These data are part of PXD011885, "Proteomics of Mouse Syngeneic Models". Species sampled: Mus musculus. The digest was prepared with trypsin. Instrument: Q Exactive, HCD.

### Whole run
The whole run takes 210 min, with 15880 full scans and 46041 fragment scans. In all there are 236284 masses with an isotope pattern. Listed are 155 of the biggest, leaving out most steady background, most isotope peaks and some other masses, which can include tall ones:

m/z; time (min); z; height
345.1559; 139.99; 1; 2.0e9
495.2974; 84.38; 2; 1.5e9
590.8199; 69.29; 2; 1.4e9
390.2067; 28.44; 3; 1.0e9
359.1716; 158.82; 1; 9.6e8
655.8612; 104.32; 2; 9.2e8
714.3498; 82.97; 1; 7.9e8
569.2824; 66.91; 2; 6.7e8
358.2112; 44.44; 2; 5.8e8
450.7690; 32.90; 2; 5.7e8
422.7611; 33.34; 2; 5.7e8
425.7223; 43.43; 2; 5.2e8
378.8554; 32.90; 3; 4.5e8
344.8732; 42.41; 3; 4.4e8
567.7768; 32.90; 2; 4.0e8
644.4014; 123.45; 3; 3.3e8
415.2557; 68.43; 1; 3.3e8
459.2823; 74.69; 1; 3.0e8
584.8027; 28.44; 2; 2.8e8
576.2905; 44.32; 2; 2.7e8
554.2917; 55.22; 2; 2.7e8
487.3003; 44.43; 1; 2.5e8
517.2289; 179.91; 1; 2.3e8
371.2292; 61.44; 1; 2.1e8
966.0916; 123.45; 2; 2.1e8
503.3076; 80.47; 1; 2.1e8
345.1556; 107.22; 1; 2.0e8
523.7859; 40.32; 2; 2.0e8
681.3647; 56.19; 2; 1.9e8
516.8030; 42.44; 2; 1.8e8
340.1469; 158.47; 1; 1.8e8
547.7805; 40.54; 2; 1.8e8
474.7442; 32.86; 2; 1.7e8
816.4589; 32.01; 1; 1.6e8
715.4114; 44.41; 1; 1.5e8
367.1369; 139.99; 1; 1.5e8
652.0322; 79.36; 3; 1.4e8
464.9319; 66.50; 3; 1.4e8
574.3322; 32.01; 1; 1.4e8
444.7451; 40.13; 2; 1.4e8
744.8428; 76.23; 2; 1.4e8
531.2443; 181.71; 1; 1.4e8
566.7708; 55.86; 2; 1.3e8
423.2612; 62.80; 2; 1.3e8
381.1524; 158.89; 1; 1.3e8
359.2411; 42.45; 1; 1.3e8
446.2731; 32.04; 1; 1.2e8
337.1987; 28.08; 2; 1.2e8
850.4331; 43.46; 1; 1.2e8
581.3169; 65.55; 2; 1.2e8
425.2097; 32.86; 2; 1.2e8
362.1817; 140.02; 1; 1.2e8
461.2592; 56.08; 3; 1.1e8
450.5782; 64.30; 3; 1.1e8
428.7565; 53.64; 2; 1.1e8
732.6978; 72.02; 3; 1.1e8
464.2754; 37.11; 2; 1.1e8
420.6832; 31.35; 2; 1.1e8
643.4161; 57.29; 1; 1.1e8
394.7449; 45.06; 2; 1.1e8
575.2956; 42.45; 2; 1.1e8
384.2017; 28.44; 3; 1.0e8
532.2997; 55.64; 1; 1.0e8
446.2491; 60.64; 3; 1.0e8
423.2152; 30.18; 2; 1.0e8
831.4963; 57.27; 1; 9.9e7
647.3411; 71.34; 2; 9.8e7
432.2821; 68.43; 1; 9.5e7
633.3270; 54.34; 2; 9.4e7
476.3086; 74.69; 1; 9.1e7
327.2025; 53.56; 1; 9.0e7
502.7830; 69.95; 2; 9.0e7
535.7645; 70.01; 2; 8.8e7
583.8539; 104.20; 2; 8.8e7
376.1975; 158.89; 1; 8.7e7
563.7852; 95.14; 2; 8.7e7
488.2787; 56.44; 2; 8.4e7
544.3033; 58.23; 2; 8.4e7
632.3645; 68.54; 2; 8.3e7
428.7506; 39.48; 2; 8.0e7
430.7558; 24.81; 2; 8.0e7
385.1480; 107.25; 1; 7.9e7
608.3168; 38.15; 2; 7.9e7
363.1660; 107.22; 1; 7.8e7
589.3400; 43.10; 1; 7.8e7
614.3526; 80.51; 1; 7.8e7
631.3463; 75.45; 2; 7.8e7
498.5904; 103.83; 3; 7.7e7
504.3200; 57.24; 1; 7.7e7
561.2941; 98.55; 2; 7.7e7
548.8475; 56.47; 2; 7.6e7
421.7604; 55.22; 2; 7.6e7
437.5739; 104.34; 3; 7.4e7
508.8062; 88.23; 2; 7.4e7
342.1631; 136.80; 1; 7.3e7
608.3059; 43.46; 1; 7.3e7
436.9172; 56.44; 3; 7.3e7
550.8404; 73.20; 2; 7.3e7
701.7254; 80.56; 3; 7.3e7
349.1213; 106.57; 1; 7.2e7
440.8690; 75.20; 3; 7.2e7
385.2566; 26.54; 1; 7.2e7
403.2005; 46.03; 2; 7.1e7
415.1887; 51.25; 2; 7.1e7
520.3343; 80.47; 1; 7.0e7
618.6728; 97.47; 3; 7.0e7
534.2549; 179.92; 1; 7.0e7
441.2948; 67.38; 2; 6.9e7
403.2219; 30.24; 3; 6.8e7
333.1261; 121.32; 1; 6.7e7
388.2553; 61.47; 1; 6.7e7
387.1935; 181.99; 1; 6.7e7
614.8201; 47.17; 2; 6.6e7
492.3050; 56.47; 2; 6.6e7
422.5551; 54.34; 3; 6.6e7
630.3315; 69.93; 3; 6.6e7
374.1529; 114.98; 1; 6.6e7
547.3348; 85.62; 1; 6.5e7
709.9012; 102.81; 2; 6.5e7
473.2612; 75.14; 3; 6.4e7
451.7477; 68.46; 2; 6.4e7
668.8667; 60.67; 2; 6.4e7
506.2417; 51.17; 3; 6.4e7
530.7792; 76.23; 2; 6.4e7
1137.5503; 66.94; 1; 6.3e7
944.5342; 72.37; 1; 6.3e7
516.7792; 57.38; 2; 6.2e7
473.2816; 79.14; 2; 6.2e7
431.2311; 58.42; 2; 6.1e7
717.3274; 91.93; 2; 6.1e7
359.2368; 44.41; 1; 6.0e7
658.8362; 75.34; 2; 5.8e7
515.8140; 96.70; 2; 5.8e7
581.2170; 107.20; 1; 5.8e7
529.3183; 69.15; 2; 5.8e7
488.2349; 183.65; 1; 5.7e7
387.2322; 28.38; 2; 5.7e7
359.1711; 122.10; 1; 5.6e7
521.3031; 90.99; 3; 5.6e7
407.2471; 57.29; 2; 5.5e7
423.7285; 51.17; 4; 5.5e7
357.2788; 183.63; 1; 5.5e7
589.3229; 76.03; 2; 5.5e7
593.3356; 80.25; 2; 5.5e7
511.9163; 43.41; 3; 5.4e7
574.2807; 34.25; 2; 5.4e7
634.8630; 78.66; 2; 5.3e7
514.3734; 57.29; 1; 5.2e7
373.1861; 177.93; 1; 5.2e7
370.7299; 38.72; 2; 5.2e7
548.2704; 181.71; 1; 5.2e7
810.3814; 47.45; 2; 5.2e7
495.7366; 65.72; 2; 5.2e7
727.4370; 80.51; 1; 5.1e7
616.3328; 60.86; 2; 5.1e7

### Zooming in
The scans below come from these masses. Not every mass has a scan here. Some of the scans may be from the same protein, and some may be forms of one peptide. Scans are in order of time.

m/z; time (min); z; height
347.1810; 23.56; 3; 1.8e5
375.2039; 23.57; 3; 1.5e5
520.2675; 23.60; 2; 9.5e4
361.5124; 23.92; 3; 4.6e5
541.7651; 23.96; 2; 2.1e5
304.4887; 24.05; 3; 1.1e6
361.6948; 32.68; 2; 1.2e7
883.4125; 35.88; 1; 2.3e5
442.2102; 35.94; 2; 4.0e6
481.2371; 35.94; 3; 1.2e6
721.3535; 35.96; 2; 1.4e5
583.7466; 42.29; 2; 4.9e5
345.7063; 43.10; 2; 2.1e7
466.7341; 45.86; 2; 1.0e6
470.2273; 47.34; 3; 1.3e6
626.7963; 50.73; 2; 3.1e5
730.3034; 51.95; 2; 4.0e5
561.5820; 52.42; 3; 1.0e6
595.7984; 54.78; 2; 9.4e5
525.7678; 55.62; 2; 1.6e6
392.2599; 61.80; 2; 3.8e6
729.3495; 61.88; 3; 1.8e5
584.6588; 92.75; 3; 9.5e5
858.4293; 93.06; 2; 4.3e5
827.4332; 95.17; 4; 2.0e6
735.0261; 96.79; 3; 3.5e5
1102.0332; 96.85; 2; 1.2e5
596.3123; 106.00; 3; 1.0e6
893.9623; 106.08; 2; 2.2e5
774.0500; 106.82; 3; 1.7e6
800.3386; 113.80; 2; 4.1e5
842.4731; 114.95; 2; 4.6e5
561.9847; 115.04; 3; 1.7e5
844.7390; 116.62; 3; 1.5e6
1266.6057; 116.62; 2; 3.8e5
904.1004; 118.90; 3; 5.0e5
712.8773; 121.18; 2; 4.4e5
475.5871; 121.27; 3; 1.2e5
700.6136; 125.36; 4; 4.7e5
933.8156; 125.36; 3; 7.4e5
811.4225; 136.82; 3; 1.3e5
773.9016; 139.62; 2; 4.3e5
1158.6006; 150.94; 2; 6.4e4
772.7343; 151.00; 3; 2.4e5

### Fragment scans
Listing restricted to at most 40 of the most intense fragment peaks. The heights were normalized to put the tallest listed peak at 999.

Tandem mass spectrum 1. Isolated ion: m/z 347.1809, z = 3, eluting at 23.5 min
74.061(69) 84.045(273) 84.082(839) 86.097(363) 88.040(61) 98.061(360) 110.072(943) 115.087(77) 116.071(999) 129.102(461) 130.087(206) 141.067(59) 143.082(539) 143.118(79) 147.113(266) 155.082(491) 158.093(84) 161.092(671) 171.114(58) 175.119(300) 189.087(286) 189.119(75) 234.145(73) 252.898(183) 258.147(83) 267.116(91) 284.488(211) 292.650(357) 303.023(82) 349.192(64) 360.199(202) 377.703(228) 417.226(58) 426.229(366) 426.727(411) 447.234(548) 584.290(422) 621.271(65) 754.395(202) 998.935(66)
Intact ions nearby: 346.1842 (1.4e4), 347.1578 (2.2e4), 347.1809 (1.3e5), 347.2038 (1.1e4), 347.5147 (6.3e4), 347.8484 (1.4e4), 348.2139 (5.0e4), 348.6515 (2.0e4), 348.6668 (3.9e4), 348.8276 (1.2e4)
Top hit: STPGLHSGQR [99%]
Assignments: 74.061 is immonium T; 84.045 is immonium Q-NH3; 86.097 is immonium L/I; 110.072 is immonium H; 143.118 is int. GL-CO; 155.082 is int. PG; 158.093 is y1-NH3; 161.092 is a2; 171.114 is int. GL; 175.119 is y1; 189.087 is b2; 258.147 is a3; 284.488 is y8^3; 292.650 is y5^2; 349.192 is y6^2; 360.199 is y3; 377.703 is y7^2; 417.226 is y8-H2O^2; 426.229 is y8^2; 447.234 is y4; 584.290 is y5; 754.395 is y7

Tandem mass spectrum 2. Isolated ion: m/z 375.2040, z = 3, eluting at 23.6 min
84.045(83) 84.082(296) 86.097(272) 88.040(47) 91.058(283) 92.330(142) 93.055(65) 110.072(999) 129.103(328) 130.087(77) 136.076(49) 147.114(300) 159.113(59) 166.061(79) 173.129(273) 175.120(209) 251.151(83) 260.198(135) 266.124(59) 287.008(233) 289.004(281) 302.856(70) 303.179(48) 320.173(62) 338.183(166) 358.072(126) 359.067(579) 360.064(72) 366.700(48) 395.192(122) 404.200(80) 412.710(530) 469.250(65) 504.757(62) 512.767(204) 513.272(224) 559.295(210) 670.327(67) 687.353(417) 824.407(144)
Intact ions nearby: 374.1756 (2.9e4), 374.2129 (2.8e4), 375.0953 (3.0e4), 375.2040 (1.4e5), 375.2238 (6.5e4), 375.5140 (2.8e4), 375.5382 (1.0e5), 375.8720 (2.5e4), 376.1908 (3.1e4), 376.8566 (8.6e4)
Top hit: VSLHQQQQR [99%]
Assignments: 84.045 is immonium Q-NH3; 86.097 is immonium L/I; 110.072 is immonium H; 159.113 is a2; 175.120 is y1; 251.151 is int. LH; 266.124 is int. HQ; 303.179 is y2; 338.183 is b6-H2O^2; 404.200 is y6-NH3^2; 412.710 is y6^2; 469.250 is y7^2; 512.767 is y8^2; 513.272 is y8^2 13C; 559.295 is y4; 670.327 is y5-NH3; 687.353 is y5; 824.407 is y6

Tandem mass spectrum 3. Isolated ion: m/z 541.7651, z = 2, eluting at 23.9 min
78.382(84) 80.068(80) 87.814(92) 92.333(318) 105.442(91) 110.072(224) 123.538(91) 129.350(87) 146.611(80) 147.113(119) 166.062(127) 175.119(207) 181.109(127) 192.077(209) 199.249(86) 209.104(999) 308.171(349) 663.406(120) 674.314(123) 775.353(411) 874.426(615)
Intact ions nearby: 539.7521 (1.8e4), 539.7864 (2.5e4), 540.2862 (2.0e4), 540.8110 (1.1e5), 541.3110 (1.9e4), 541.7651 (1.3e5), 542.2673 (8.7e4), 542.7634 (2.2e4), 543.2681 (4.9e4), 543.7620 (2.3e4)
Top hit: AHVTSPEADR [90%]
Assignments: 110.072 is immonium H; 175.119 is y1; 181.109 is a2; 209.104 is b2; 308.171 is b3; 674.314 is y6; 775.353 is y7; 874.426 is y8

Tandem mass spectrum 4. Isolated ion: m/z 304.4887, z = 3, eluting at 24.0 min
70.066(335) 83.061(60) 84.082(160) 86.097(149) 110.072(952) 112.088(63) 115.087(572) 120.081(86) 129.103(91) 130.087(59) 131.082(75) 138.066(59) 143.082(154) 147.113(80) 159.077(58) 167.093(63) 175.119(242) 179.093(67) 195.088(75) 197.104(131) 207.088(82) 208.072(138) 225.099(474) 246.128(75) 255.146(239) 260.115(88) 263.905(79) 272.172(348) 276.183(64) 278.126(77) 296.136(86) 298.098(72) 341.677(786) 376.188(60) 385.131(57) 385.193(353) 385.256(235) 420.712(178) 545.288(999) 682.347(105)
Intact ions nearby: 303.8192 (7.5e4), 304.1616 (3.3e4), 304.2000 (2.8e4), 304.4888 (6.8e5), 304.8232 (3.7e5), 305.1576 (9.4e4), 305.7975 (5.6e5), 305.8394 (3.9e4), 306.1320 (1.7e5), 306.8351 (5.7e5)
Top hit: AASHC[+57.0215]LPR [99%]
Assignments: 70.066 is immonium P; 86.097 is immonium L/I; 110.072 is immonium H; 112.088 is immonium R-NH3; 115.087 is a2; 131.082 is int. AS-CO; 143.082 is b2; 159.077 is int. AS; 175.119 is y1; 197.104 is int. SH-CO; 207.088 is int. SH-H2O; 225.099 is int. SH; 255.146 is y2-NH3; 272.172 is y2; 278.126 is int. ASH-H2O; 296.136 is int. ASH; 298.098 is int. HC[+57.0215]; 341.677 is y5^2; 376.188 is y6-H2O^2; 385.131 is int. SHC[+57.0215]; 385.193 is y6^2; 385.256 is y3; 420.712 is y7^2; 545.288 is y4; 682.347 is y5

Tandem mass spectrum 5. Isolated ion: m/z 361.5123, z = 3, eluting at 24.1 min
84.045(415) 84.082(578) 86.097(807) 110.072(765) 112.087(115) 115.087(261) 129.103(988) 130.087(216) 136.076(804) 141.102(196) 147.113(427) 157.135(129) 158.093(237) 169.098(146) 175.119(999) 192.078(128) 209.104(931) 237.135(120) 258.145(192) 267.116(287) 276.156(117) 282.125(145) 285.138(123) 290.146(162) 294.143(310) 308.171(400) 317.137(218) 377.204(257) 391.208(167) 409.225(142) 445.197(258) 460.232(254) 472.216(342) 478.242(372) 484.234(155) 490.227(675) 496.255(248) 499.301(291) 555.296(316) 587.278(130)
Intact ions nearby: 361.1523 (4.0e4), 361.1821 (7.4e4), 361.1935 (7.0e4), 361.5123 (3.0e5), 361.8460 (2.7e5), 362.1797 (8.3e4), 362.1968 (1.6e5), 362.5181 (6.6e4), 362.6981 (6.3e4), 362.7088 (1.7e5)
The same neutral mass as scan 3, in a different charge state and at about the same time. Recurring here: that scan's b2, b3 and y1.
Top hit: AHVTSPEADR [99%]
Assignments: 84.045 is immonium E-H2O; 110.072 is immonium H; 112.087 is immonium R-NH3; 158.093 is y1-NH3; 175.119 is y1; 209.104 is b2; 237.135 is int. HV; 285.138 is y5-H2O^2; 290.146 is y2; 294.143 is y5^2; 308.171 is b3; 391.208 is b4-H2O; 409.225 is b4; 472.216 is y4-H2O; 478.242 is b5-H2O; 490.227 is y4; 496.255 is b5; 587.278 is y5

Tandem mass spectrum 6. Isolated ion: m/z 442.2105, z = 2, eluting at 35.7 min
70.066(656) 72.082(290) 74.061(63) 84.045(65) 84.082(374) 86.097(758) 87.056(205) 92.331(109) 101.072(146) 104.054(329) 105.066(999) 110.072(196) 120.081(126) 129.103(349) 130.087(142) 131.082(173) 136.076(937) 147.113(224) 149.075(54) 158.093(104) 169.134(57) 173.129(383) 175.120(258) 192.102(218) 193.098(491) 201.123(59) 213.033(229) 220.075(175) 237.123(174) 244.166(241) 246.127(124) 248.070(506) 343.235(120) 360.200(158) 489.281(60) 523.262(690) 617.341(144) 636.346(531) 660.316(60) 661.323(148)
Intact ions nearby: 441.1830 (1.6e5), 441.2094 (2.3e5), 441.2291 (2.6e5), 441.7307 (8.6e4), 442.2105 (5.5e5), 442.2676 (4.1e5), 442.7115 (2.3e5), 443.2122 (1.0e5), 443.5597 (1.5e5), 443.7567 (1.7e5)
Top hit: SC[+57.0215]IYNAR [99%]
Assignments: 86.097 is immonium L/I; 87.056 is immonium N; 136.076 is immonium Y; 158.093 is y1-NH3; 175.120 is y1; 220.075 is a2; 248.070 is b2; 360.200 is y3; 523.262 is y4; 636.346 is y5

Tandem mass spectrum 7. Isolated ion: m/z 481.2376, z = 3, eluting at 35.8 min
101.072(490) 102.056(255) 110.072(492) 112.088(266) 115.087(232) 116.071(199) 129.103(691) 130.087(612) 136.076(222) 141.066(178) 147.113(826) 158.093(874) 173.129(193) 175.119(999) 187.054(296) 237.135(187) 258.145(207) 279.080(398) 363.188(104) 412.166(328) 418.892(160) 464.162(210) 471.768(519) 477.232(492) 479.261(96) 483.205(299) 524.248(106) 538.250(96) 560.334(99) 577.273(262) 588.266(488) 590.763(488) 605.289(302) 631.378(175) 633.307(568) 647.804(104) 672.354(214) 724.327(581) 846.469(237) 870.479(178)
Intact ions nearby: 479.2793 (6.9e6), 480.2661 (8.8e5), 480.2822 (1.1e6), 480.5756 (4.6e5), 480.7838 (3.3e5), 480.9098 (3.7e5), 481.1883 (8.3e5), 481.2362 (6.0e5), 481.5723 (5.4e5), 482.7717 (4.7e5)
Top hit: ADVHTAELQNSEK [99%]
Assignments: 101.072 is immonium Q; 102.056 is immonium E; 110.072 is immonium H; 129.103 is y1-H2O; 130.087 is y1-NH3; 147.113 is y1; 258.145 is a3; 363.188 is y3; 477.232 is y4; 524.248 is b5; 577.273 is b6-H2O; 588.266 is y5-NH3; 605.289 is y5; 724.327 is b7

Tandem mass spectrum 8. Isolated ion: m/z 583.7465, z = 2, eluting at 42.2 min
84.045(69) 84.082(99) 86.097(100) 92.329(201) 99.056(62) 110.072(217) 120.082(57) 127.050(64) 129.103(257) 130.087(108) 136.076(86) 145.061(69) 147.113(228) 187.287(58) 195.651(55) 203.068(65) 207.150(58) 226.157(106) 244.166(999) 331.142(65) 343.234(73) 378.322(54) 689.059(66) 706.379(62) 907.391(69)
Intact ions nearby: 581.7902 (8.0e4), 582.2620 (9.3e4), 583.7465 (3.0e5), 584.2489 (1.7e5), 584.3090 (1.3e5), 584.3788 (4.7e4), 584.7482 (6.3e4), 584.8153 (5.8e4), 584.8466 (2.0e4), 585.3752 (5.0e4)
Top hit: GSDDGC[+57.0215]TMVPK [99%]
Assignments: 84.082 is immonium K-NH3; 127.050 is b2-H2O; 129.103 is y1-H2O; 130.087 is y1-NH3; 145.061 is b2; 147.113 is y1; 203.068 is int. SD; 226.157 is y2-H2O; 244.166 is y2; 343.234 is y3

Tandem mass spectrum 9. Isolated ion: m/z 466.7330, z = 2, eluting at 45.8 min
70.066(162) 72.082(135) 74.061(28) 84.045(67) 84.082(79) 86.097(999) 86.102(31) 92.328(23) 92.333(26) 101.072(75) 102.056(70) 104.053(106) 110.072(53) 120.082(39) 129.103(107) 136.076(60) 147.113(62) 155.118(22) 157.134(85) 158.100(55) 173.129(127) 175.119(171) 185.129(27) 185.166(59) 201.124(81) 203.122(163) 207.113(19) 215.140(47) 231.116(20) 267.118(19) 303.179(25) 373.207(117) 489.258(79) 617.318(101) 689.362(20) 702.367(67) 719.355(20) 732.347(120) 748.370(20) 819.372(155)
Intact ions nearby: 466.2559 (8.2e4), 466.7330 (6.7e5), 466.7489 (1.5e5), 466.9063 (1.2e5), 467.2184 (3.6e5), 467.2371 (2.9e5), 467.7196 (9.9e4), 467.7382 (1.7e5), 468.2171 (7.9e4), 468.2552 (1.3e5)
Top hit: LSDQWQR [99%]
Assignments: 84.045 is immonium Q-NH3; 86.097 is immonium L/I; 101.072 is immonium Q; 173.129 is a2; 175.119 is y1; 201.124 is b2; 303.179 is y2; 489.258 is y3; 617.318 is y4; 732.347 is y5; 819.372 is y6

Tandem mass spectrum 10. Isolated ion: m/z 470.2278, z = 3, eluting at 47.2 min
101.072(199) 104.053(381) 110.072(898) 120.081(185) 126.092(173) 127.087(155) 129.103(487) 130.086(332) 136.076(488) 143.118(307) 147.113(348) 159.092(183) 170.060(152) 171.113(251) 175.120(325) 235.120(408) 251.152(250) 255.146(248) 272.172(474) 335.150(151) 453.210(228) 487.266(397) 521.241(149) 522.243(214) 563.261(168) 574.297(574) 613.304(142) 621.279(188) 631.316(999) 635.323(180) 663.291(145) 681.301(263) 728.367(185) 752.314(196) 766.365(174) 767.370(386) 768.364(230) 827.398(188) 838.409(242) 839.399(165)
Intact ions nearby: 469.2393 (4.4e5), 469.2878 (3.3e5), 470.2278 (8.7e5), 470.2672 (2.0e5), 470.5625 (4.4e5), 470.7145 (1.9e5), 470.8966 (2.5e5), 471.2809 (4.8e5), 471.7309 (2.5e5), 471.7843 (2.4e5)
Top hit: MPHLDSPGSSQPR [99%]
Assignments: 101.072 is immonium Q; 104.053 is immonium M; 110.072 is immonium H; 175.120 is y1; 235.120 is int. PH; 251.152 is int. HL; 255.146 is y2-NH3; 272.172 is y2; 453.210 is int. HLDS; 487.266 is y4; 574.297 is y5; 613.304 is y6-H2O; 631.316 is y6; 663.291 is b6-H2O; 681.301 is b6; 728.367 is y7

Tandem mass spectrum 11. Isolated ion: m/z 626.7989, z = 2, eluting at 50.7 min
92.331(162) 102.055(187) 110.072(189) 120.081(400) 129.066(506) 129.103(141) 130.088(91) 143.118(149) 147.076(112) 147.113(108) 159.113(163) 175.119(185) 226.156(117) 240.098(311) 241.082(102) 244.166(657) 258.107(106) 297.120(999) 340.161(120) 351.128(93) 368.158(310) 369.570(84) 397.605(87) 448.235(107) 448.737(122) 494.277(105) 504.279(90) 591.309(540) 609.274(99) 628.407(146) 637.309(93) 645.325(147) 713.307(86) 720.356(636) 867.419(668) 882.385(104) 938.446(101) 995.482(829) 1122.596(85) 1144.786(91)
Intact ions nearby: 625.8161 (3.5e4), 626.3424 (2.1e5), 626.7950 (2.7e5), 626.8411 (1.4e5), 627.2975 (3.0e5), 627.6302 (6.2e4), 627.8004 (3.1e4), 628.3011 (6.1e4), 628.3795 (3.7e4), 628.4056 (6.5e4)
Top hit: EQGAFESTVER [99%]
Assignments: 102.055 is a1; 120.081 is immonium F; 129.066 is int. GA; 175.119 is y1; 240.098 is b2-H2O; 241.082 is b2-NH3; 258.107 is b2; 297.120 is b3-H2O; 368.158 is b4-H2O; 504.279 is y4; 591.309 is y5; 720.356 is y6; 867.419 is y7; 938.446 is y8; 995.482 is y9

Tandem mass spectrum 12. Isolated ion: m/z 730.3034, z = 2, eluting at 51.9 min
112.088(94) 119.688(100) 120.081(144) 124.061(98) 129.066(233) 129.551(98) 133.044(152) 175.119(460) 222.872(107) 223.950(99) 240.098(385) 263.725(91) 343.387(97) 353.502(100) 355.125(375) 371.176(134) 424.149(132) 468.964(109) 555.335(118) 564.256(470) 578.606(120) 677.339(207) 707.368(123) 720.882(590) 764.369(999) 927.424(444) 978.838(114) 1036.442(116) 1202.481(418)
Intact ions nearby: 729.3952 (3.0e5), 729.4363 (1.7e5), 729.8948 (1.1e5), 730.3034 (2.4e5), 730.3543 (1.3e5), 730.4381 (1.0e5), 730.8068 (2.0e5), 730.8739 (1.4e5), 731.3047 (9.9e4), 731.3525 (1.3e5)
Top hit: EQDC[+57.0215]YSLC[+57.0215]QTR [99%]
Assignments: 112.088 is immonium R-NH3; 133.044 is immonium C(cam); 175.119 is y1; 240.098 is b2-H2O; 355.125 is b3-H2O; 564.256 is y4; 677.339 is y5; 764.369 is y6; 927.424 is y7; 1202.481 is y9

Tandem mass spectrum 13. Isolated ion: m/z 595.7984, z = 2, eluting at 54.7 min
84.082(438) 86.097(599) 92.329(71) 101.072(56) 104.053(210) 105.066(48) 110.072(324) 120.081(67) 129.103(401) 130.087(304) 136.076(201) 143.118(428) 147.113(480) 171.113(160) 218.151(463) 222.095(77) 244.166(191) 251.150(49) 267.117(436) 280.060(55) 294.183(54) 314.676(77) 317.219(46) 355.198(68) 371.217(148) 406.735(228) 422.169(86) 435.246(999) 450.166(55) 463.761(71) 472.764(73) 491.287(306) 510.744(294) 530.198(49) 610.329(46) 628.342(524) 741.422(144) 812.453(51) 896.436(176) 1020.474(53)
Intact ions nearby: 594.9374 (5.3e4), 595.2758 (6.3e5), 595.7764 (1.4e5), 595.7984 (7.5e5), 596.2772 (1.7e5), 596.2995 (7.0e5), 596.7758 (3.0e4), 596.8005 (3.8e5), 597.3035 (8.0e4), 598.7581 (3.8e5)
Top hit: no peptide assigned

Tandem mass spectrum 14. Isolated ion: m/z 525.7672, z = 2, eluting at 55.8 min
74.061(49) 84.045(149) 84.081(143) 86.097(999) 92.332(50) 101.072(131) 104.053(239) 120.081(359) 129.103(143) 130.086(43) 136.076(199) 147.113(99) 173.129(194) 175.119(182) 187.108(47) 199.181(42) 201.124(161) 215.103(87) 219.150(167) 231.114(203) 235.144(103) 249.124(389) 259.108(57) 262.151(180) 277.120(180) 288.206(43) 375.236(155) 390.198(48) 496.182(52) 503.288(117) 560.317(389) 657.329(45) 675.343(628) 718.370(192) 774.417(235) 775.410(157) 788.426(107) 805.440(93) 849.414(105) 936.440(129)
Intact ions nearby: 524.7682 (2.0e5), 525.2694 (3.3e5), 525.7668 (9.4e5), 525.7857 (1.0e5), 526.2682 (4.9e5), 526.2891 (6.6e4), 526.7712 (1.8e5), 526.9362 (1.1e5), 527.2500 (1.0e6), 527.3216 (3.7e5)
Top hit: EFVDGQISR [99%]
Assignments: 84.045 is immonium E-H2O; 86.097 is immonium L/I; 101.072 is immonium Q; 120.081 is immonium F; 173.129 is int. IS-CO; 175.119 is y1; 187.108 is int. VD-CO; 201.124 is int. IS; 215.103 is int. VD; 249.124 is a2; 259.108 is b2-H2O; 262.151 is y2; 277.120 is b2; 375.236 is y3; 503.288 is y4; 560.317 is y5; 657.329 is y6-H2O; 675.343 is y6; 774.417 is y7

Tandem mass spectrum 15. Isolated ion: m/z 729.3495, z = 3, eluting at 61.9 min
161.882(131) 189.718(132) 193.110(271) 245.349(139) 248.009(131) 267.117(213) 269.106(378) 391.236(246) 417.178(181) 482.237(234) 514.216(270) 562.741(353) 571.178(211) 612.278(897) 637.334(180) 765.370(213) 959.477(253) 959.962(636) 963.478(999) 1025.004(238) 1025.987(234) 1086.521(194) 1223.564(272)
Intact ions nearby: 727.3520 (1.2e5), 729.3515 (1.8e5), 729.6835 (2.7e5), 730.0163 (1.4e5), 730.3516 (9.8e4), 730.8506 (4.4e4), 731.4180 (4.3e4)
Top hit: HMEGDRTEAPVPTDASTPFK [90%]
Assignments: 269.106 is b2; 391.236 is y3; 482.237 is y9^2; 514.216 is b9^2; 562.741 is b10^2; 612.278 is b11^2; 765.370 is y7; 959.477 is y18^2; 963.478 is y9; 1025.004 is y19^2; 1223.564 is b11

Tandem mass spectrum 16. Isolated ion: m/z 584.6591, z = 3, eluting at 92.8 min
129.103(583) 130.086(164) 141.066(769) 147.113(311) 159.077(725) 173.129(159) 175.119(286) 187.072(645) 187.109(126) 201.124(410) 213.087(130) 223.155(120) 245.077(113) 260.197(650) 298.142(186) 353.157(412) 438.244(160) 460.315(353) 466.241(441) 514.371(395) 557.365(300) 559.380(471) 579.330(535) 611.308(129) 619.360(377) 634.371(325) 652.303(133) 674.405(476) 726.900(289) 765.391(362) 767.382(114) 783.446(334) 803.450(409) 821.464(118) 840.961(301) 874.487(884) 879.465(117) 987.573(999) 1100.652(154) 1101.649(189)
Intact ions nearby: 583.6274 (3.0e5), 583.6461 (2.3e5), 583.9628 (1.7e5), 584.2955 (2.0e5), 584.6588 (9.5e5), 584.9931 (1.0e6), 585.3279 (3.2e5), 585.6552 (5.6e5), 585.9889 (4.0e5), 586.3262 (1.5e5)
Top hit: ADLSQHILAEDVTVLK [99%]
Assignments: 129.103 is y1-H2O; 130.086 is y1-NH3; 147.113 is y1; 159.077 is a2; 173.129 is int. LS-CO; 187.072 is b2; 201.124 is int. LS; 245.077 is int. ED; 260.197 is y2; 353.157 is int. SQH; 460.315 is y4; 466.241 is int. LSQH; 559.380 is y5; 619.360 is y11^2; 652.303 is b6; 674.405 is y6; 726.900 is y13^2; 765.391 is b7; 783.446 is y14^2; 803.450 is y7; 840.961 is y15^2; 874.487 is y8; 987.573 is y9; 1100.652 is y10; 1101.649 is y10 13C

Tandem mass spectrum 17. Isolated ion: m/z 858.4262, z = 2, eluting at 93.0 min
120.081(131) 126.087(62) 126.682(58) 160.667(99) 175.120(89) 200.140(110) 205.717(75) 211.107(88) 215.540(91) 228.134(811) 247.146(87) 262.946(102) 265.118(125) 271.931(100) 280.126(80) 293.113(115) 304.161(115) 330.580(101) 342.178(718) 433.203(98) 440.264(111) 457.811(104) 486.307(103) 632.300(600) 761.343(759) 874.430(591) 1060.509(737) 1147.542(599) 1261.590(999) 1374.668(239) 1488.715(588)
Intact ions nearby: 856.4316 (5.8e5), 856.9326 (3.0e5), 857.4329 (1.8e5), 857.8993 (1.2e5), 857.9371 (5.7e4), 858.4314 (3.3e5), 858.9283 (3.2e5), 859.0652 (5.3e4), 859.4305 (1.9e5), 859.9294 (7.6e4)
Top hit: VQNLNSWLEAQEER [99%]
Assignments: 175.120 is y1; 200.140 is a2; 211.107 is b2-NH3; 228.134 is b2; 304.161 is y2; 342.178 is b3; 433.203 is y3; 632.300 is y5; 761.343 is y6; 874.430 is y7; 1060.509 is y8; 1147.542 is y9; 1261.590 is y10; 1374.668 is y11; 1488.715 is y12

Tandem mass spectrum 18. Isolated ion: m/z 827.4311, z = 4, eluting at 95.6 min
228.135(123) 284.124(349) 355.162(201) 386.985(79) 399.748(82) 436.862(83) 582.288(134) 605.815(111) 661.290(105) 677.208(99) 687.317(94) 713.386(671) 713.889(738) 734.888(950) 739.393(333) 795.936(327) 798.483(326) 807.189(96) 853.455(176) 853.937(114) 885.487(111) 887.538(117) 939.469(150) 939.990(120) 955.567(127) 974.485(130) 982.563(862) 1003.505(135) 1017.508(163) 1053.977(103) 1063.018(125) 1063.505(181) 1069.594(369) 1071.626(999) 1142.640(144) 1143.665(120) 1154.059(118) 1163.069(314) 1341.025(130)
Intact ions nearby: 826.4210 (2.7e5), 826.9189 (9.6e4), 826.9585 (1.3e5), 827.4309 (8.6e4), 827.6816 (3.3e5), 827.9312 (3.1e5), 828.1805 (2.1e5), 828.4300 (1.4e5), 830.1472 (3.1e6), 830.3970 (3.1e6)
Top hit: RQAGLGSSRPEAPLGLDDGSC[+57.0215]LSPSPSLINVR [90%]
Assignments: 228.135 is int. IN; 399.748 is y7^2; 605.815 is b12^2; 734.888 is y14-H2O^2; 739.393 is b15^2; 795.936 is b16^2; 798.483 is y7; 853.455 is b17^2; 939.469 is b19^2; 974.485 is b20-NH3^2; 982.563 is y9; 1063.018 is b21^2; 1069.594 is y10; 1154.059 is b23-H2O^2; 1163.069 is b23^2

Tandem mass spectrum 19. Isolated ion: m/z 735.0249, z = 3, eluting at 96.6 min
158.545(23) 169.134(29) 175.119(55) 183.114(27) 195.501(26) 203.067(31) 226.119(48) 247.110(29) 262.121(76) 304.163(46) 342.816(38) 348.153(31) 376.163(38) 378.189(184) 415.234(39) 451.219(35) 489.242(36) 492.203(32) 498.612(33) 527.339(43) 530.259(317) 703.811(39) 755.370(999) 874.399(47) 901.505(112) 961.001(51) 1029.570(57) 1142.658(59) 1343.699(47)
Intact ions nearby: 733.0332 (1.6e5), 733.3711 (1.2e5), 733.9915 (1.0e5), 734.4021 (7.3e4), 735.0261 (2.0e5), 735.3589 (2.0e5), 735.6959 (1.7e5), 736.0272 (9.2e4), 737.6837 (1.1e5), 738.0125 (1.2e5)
Top hit: EAFLENSTLSDQLPQPEER [90%]
Assignments: 175.119 is y1; 203.067 is int. SD; 226.119 is int. PQ; 304.163 is y2; 348.153 is b3; 378.189 is y6^2; 530.259 is y4; 755.370 is y6; 874.399 is b8-H2O

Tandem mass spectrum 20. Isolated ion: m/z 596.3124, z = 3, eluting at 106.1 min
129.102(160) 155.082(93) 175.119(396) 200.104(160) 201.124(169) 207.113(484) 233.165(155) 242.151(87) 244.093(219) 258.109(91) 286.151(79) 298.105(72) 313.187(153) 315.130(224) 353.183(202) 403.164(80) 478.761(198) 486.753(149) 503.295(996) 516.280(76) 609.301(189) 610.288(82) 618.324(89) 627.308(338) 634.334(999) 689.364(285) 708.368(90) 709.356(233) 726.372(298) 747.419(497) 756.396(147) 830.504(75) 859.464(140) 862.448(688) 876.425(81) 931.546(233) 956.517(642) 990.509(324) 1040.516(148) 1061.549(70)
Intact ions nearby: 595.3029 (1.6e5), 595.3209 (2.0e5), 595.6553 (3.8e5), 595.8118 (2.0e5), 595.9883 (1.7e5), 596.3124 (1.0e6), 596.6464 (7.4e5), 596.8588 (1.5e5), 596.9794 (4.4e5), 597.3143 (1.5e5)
Top hit: QLQEQVAQDLMSLQR [99%]
Assignments: 175.119 is y1; 200.104 is int. AQ; 201.124 is int. SL; 242.151 is b2; 244.093 is int. QD; 258.109 is int. QE; 286.151 is y2-NH3; 315.130 is int. AQD; 353.183 is b3-NH3; 486.753 is y8-H2O^2; 503.295 is y4; 609.301 is b5-H2O; 610.288 is b5-NH3; 627.308 is b5; 634.334 is y5; 708.368 is b6-H2O; 709.356 is y12^2; 726.372 is b6; 747.419 is y6; 862.448 is y7; 990.509 is y8; 1040.516 is b9; 1061.549 is y9

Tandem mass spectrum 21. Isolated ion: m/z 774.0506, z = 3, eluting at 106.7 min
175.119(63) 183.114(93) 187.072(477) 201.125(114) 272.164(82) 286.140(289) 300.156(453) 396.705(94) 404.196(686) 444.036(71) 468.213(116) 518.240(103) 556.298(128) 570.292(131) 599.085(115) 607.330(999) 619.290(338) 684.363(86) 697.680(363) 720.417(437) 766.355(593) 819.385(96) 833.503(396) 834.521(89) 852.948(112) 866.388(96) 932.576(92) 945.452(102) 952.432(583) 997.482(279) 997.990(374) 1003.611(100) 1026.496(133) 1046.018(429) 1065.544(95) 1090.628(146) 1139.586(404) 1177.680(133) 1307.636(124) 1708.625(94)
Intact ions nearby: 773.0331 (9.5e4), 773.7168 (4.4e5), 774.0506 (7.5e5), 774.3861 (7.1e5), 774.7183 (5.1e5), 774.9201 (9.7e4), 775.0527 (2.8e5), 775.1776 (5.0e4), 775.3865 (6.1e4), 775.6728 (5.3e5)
Top hit: GEVAEMFSYESSAVILPHTPR [99%]
Assignments: 175.119 is y1; 187.072 is b2; 286.140 is b3; 300.156 is int. EVA; 468.213 is b5-H2O; 607.330 is y5; 720.417 is y6; 833.503 is y7; 932.576 is y8; 1003.611 is y9; 1090.628 is y10; 1177.680 is y11
Looks chimeric with: LDPPNRPETSFLWFTNPC[+57.0215]K (3+), giving 404.196 is y3; 518.240 is y4; 619.290 is y5; 766.355 is y6; 952.432 is y7

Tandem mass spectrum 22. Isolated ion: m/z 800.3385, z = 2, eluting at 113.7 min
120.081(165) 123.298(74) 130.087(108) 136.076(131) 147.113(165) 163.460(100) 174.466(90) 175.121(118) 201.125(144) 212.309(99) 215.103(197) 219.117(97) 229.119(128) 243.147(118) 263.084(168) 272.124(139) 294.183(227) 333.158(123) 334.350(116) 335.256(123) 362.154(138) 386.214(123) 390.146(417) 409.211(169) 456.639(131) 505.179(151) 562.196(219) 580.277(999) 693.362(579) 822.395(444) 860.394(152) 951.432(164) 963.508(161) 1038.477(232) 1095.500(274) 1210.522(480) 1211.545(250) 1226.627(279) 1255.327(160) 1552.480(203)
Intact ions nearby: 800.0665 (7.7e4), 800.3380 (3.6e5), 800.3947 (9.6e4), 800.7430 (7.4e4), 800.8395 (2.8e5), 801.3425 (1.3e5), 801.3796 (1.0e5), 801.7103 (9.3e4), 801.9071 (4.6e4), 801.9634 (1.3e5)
Top hit: C[+39.9949]FVDGSEEIGNDFK [70%]
Assignments: 120.081 is immonium F; 130.087 is y1-NH3; 147.113 is y1; 215.103 is int. VD; 263.084 is a2; 272.124 is int. VDG; 294.183 is y2; 362.154 is a3; 390.146 is b3; 409.211 is y3; 505.179 is b4; 562.196 is b5; 580.277 is y5; 693.362 is y6; 822.395 is y7; 951.432 is y8; 1038.477 is y9; 1095.500 is y10; 1210.522 is y11

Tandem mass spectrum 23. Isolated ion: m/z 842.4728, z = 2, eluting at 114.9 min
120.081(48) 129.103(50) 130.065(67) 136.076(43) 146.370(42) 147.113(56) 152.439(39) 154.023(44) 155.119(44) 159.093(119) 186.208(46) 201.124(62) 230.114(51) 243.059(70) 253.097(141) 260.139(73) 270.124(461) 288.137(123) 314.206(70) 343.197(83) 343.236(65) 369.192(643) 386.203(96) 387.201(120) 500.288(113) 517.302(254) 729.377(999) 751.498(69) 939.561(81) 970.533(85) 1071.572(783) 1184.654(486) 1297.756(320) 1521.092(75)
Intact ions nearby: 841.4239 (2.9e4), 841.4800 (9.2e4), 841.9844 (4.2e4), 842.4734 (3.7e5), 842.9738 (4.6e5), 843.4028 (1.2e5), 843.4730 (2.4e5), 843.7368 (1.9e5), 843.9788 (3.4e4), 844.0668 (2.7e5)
Top hit: WTVLITQLPDIQEK [99%]
Assignments: 129.103 is y1-H2O; 147.113 is y1; 159.093 is immonium W; 201.124 is int. TV; 230.114 is int. TQ; 260.139 is a2; 270.124 is b2-H2O; 288.137 is b2; 314.206 is int. TVL; 343.197 is int. ITQ; 369.192 is b3-H2O; 386.203 is y3-H2O; 387.201 is b3; 500.288 is b4; 517.302 is y4; 729.377 is y6; 970.533 is y8; 1071.572 is y9; 1184.654 is y10; 1297.756 is y11

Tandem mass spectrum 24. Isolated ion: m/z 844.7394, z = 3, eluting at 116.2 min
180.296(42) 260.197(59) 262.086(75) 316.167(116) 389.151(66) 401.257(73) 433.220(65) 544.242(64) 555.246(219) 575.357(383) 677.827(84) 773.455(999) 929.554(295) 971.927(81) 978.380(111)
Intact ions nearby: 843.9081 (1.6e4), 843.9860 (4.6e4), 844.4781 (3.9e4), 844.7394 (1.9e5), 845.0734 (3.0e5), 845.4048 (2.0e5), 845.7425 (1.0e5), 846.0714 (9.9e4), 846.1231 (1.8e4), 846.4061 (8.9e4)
Top hit: TC[+57.0215]EVAAWC[+57.0215]PVENDAGVPTPAFLK [90%]
Assignments: 260.197 is y2; 262.086 is b2; 316.167 is int. PAF; 389.151 is int. C[+57.0215]EV; 555.246 is int. PVEND; 575.357 is y5; 773.455 is y7; 929.554 is y9; 978.380 is b8

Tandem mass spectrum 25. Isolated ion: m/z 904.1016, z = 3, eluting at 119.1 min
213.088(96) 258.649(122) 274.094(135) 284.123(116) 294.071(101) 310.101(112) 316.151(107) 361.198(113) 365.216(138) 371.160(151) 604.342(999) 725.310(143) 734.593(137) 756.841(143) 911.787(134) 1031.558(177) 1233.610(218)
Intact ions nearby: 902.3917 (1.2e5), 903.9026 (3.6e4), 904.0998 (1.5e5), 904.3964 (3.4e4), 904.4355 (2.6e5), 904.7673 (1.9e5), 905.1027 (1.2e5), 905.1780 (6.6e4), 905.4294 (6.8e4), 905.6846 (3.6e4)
Top hit: SLDPDASLTSFDEVDSGEQLPAAFAK [60%]
Assignments: 213.088 is int. DP; 284.123 is int. PDA; 316.151 is b3; 365.216 is y3; 604.342 is y6; 1031.558 is y10; 1233.610 is y12

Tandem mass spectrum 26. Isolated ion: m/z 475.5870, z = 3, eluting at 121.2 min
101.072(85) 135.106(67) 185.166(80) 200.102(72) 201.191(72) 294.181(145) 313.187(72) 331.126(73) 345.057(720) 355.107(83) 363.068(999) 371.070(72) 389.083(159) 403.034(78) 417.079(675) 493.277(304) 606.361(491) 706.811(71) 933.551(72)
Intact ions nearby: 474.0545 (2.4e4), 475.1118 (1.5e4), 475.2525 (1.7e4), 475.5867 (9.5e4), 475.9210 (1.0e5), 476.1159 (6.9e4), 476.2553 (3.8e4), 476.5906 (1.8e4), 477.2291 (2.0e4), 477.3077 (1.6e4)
Top hit: SNEFEIVLAQFK [90%]
Assignments: 101.072 is immonium Q; 294.181 is y2; 313.187 is int. LAQ; 331.126 is b3; 493.277 is y4; 606.361 is y5

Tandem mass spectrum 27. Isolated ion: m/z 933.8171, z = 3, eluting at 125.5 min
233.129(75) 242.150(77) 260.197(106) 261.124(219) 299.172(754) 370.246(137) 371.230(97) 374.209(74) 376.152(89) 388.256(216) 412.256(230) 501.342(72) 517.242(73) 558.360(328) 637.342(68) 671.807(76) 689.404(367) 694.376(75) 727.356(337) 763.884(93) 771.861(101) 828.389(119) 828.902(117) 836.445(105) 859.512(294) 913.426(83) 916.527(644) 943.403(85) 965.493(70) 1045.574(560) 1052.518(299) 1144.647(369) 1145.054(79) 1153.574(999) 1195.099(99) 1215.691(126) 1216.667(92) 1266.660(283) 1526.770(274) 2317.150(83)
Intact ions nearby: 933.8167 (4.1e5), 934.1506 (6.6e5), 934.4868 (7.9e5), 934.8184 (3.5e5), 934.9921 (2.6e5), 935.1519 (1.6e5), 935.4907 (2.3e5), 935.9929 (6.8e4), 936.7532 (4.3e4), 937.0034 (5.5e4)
Top hit: LGQIVADAGHSFQEMAVEGGIMGIQIK [99%]
Assignments: 242.150 is int. QI; 260.197 is y2; 299.172 is b3; 370.246 is y3-H2O; 371.230 is y3-NH3; 388.256 is y3; 412.256 is b4; 501.342 is y4; 558.360 is y5; 689.404 is y6; 727.356 is b14^2; 828.389 is b16^2; 859.512 is y8; 916.527 is y9; 1045.574 is y10; 1144.647 is y11; 1145.054 is y22^2; 1215.691 is y12

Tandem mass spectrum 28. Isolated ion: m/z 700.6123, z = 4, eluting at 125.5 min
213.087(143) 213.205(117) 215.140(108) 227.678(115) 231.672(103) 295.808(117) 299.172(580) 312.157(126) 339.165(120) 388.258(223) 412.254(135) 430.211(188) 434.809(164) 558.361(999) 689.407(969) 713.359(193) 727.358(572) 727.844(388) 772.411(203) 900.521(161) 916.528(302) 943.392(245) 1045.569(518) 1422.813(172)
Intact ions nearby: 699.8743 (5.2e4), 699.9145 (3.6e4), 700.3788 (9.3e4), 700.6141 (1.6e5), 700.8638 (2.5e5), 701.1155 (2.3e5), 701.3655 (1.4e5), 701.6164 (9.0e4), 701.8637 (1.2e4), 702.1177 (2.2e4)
The same neutral mass as scan 27, in a different charge state and at about the same time. The peaks in common include scan 27's b3, b4, b14^2, y3, y5, y6, y9 and y10.
Top hit: LGQIVADAGHSFQEMAVEGGIMGIQIK [90%]
Assignments: 299.172 is b3; 388.258 is y3; 412.254 is b4; 430.211 is int. MGIQ; 558.361 is y5; 689.407 is y6; 727.358 is b14^2; 916.528 is y9; 1045.569 is y10

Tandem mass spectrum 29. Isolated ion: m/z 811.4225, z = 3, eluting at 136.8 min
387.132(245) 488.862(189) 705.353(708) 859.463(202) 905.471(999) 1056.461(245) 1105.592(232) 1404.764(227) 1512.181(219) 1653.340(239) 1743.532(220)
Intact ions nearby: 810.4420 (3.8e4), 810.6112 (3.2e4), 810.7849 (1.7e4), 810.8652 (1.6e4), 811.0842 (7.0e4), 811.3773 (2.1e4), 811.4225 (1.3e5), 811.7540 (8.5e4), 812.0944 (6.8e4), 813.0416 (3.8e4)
Top hit: EATLLPEC[+57.0215]IDALTVSLESVQSR via the M+1 peak [60%]
Assignments: 387.132 is int. PEC[+57.0215]; 705.353 is y6; 905.471 is y8; 1105.592 is y10

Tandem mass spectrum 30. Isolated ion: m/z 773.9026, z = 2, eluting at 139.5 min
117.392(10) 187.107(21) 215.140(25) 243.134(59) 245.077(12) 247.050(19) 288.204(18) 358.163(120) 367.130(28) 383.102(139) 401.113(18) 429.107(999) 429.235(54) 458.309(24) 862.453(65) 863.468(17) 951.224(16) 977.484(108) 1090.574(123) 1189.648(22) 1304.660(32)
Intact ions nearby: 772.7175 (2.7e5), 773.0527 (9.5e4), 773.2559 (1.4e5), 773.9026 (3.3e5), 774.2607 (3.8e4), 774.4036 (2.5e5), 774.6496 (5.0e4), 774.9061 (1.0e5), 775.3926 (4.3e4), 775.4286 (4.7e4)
Top hit: LEDVLDSMWGILR [99%]
Assignments: 215.140 is a2; 243.134 is b2; 288.204 is y2; 358.163 is b3; 458.309 is y4; 862.453 is y7; 977.484 is y8; 1090.574 is y9; 1189.648 is y10; 1304.660 is y11

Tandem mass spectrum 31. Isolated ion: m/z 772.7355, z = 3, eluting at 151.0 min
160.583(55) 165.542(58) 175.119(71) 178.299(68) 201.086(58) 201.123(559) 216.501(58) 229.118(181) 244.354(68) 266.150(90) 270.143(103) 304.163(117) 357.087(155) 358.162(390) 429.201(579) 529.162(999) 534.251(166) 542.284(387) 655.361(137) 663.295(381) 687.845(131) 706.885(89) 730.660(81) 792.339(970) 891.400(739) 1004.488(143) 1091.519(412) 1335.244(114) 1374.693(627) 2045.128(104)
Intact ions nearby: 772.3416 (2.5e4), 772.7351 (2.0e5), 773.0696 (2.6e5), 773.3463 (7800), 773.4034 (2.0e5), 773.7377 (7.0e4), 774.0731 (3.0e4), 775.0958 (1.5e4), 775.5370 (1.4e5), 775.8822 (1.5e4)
Top hit: DLEALISSLPSVSLVEETEER [99%]
Assignments: 175.119 is y1; 201.086 is int. EA; 201.123 is a2; 229.118 is b2; 304.163 is y2; 358.162 is b3; 429.201 is b4; 534.251 is y4; 542.284 is b5; 655.361 is b6; 663.295 is y5; 687.845 is y12^2; 792.339 is y6; 891.400 is y7; 1004.488 is y8; 1091.519 is y9; 1374.693 is y12

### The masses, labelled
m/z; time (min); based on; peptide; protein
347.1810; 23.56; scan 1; STPGLHSGQR; Syne2
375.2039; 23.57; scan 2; VSLHQQQQR; Syne2
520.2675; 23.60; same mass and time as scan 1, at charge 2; STPGLHSGQR; Syne2
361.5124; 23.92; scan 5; AHVTSPEADR; Syne2
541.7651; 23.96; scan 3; AHVTSPEADR; Syne2
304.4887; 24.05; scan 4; AASHC[+57.0215]LPR; P2rx4
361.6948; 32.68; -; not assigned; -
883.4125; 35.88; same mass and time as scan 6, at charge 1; SC[+57.0215]IYNAR; P2rx4
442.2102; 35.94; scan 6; SC[+57.0215]IYNAR; P2rx4
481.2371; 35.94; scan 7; ADVHTAELQNSEK; Syne2
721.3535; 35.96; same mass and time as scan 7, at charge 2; ADVHTAELQNSEK; Syne2
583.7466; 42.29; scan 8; GSDDGC[+57.0215]TMVPK; Smpd2
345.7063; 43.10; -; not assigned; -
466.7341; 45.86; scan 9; LSDQWQR; Syne2
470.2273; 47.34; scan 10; MPHLDSPGSSQPR; Syne2
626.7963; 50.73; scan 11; EQGAFESTVER; Syne2
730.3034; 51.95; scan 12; EQDC[+57.0215]YSLC[+57.0215]QTR; Syne2
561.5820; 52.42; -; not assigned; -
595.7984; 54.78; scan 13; not assigned; -
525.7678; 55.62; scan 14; EFVDGQISR; Syne2
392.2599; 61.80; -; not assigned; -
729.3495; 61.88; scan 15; HMEGDRTEAPVPTDASTPFK; Syne2
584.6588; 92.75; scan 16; ADLSQHILAEDVTVLK; Syne2
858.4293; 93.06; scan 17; VQNLNSWLEAQEER; Syne2
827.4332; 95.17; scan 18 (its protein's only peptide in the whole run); RQAGLGSSRPEAPLGLDDGSC[+57.0215]LSPSPSLINVR; Tmub2 (rests on one peptide)
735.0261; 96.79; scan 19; EAFLENSTLSDQLPQPEER; Syne2
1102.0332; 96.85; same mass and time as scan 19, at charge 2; EAFLENSTLSDQLPQPEER; Syne2
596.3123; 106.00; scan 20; QLQEQVAQDLMSLQR; Syne2
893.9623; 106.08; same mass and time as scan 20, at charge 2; QLQEQVAQDLMSLQR; Syne2
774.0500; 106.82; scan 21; GEVAEMFSYESSAVILPHTPR; H13
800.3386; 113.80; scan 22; C[+39.9949]FVDGSEEIGNDFK (uncertain); Cxadr, if the peptide is right
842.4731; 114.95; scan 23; WTVLITQLPDIQEK; Syne2
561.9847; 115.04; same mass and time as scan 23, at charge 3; WTVLITQLPDIQEK; Syne2
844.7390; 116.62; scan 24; TC[+57.0215]EVAAWC[+57.0215]PVENDAGVPTPAFLK; P2rx4
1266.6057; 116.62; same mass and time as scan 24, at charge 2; TC[+57.0215]EVAAWC[+57.0215]PVENDAGVPTPAFLK; P2rx4
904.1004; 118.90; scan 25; SLDPDASLTSFDEVDSGEQLPAAFAK (uncertain); Syne2, if the peptide is right
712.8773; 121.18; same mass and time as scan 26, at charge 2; SNEFEIVLAQFK; Syne2
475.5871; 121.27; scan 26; SNEFEIVLAQFK; Syne2
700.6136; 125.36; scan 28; LGQIVADAGHSFQEMAVEGGIMGIQIK; P2rx4
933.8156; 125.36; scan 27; LGQIVADAGHSFQEMAVEGGIMGIQIK; P2rx4
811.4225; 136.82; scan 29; EATLLPEC[+57.0215]IDALTVSLESVQSR via the M+1 peak (uncertain); Syne2, if the peptide is right
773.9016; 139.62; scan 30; LEDVLDSMWGILR; Syne2
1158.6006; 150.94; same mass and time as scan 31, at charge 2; DLEALISSLPSVSLVEETEER; Syne2
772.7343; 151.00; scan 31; DLEALISSLPSVSLVEETEER; Syne2

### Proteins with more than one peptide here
- Scans 1, 2, 3, 5, 7, 9, 10, 11, 12, 14, 15, 16, 17, 19, 20, 23, 26, 30 and 31: 18 peptides of Nesprin-2 (Syne2, Q6ZWQ0). These scans cover residues 2630-2638, 4208-4218, 4662-4674, 4699-4711, 4839-4859, 5023-5036, 5165-5178, 5430-5458, 5475-5486, 5664-5670, 5715-5725, 5765-5773, 5860-5875, 6458-6477, 6672-6681, 6740-6754 and 6802-6814 of its 6874 residues. Scans 25 and 29 may belong here too.
- Scans 4, 6, 24, 27 and 28: 4 peptides of P2X purinoceptor 4 (P2rx4, Q9JJX6). These scans cover residues 158-180, 216-222, 232-258 and 266-273 of its 388 residues.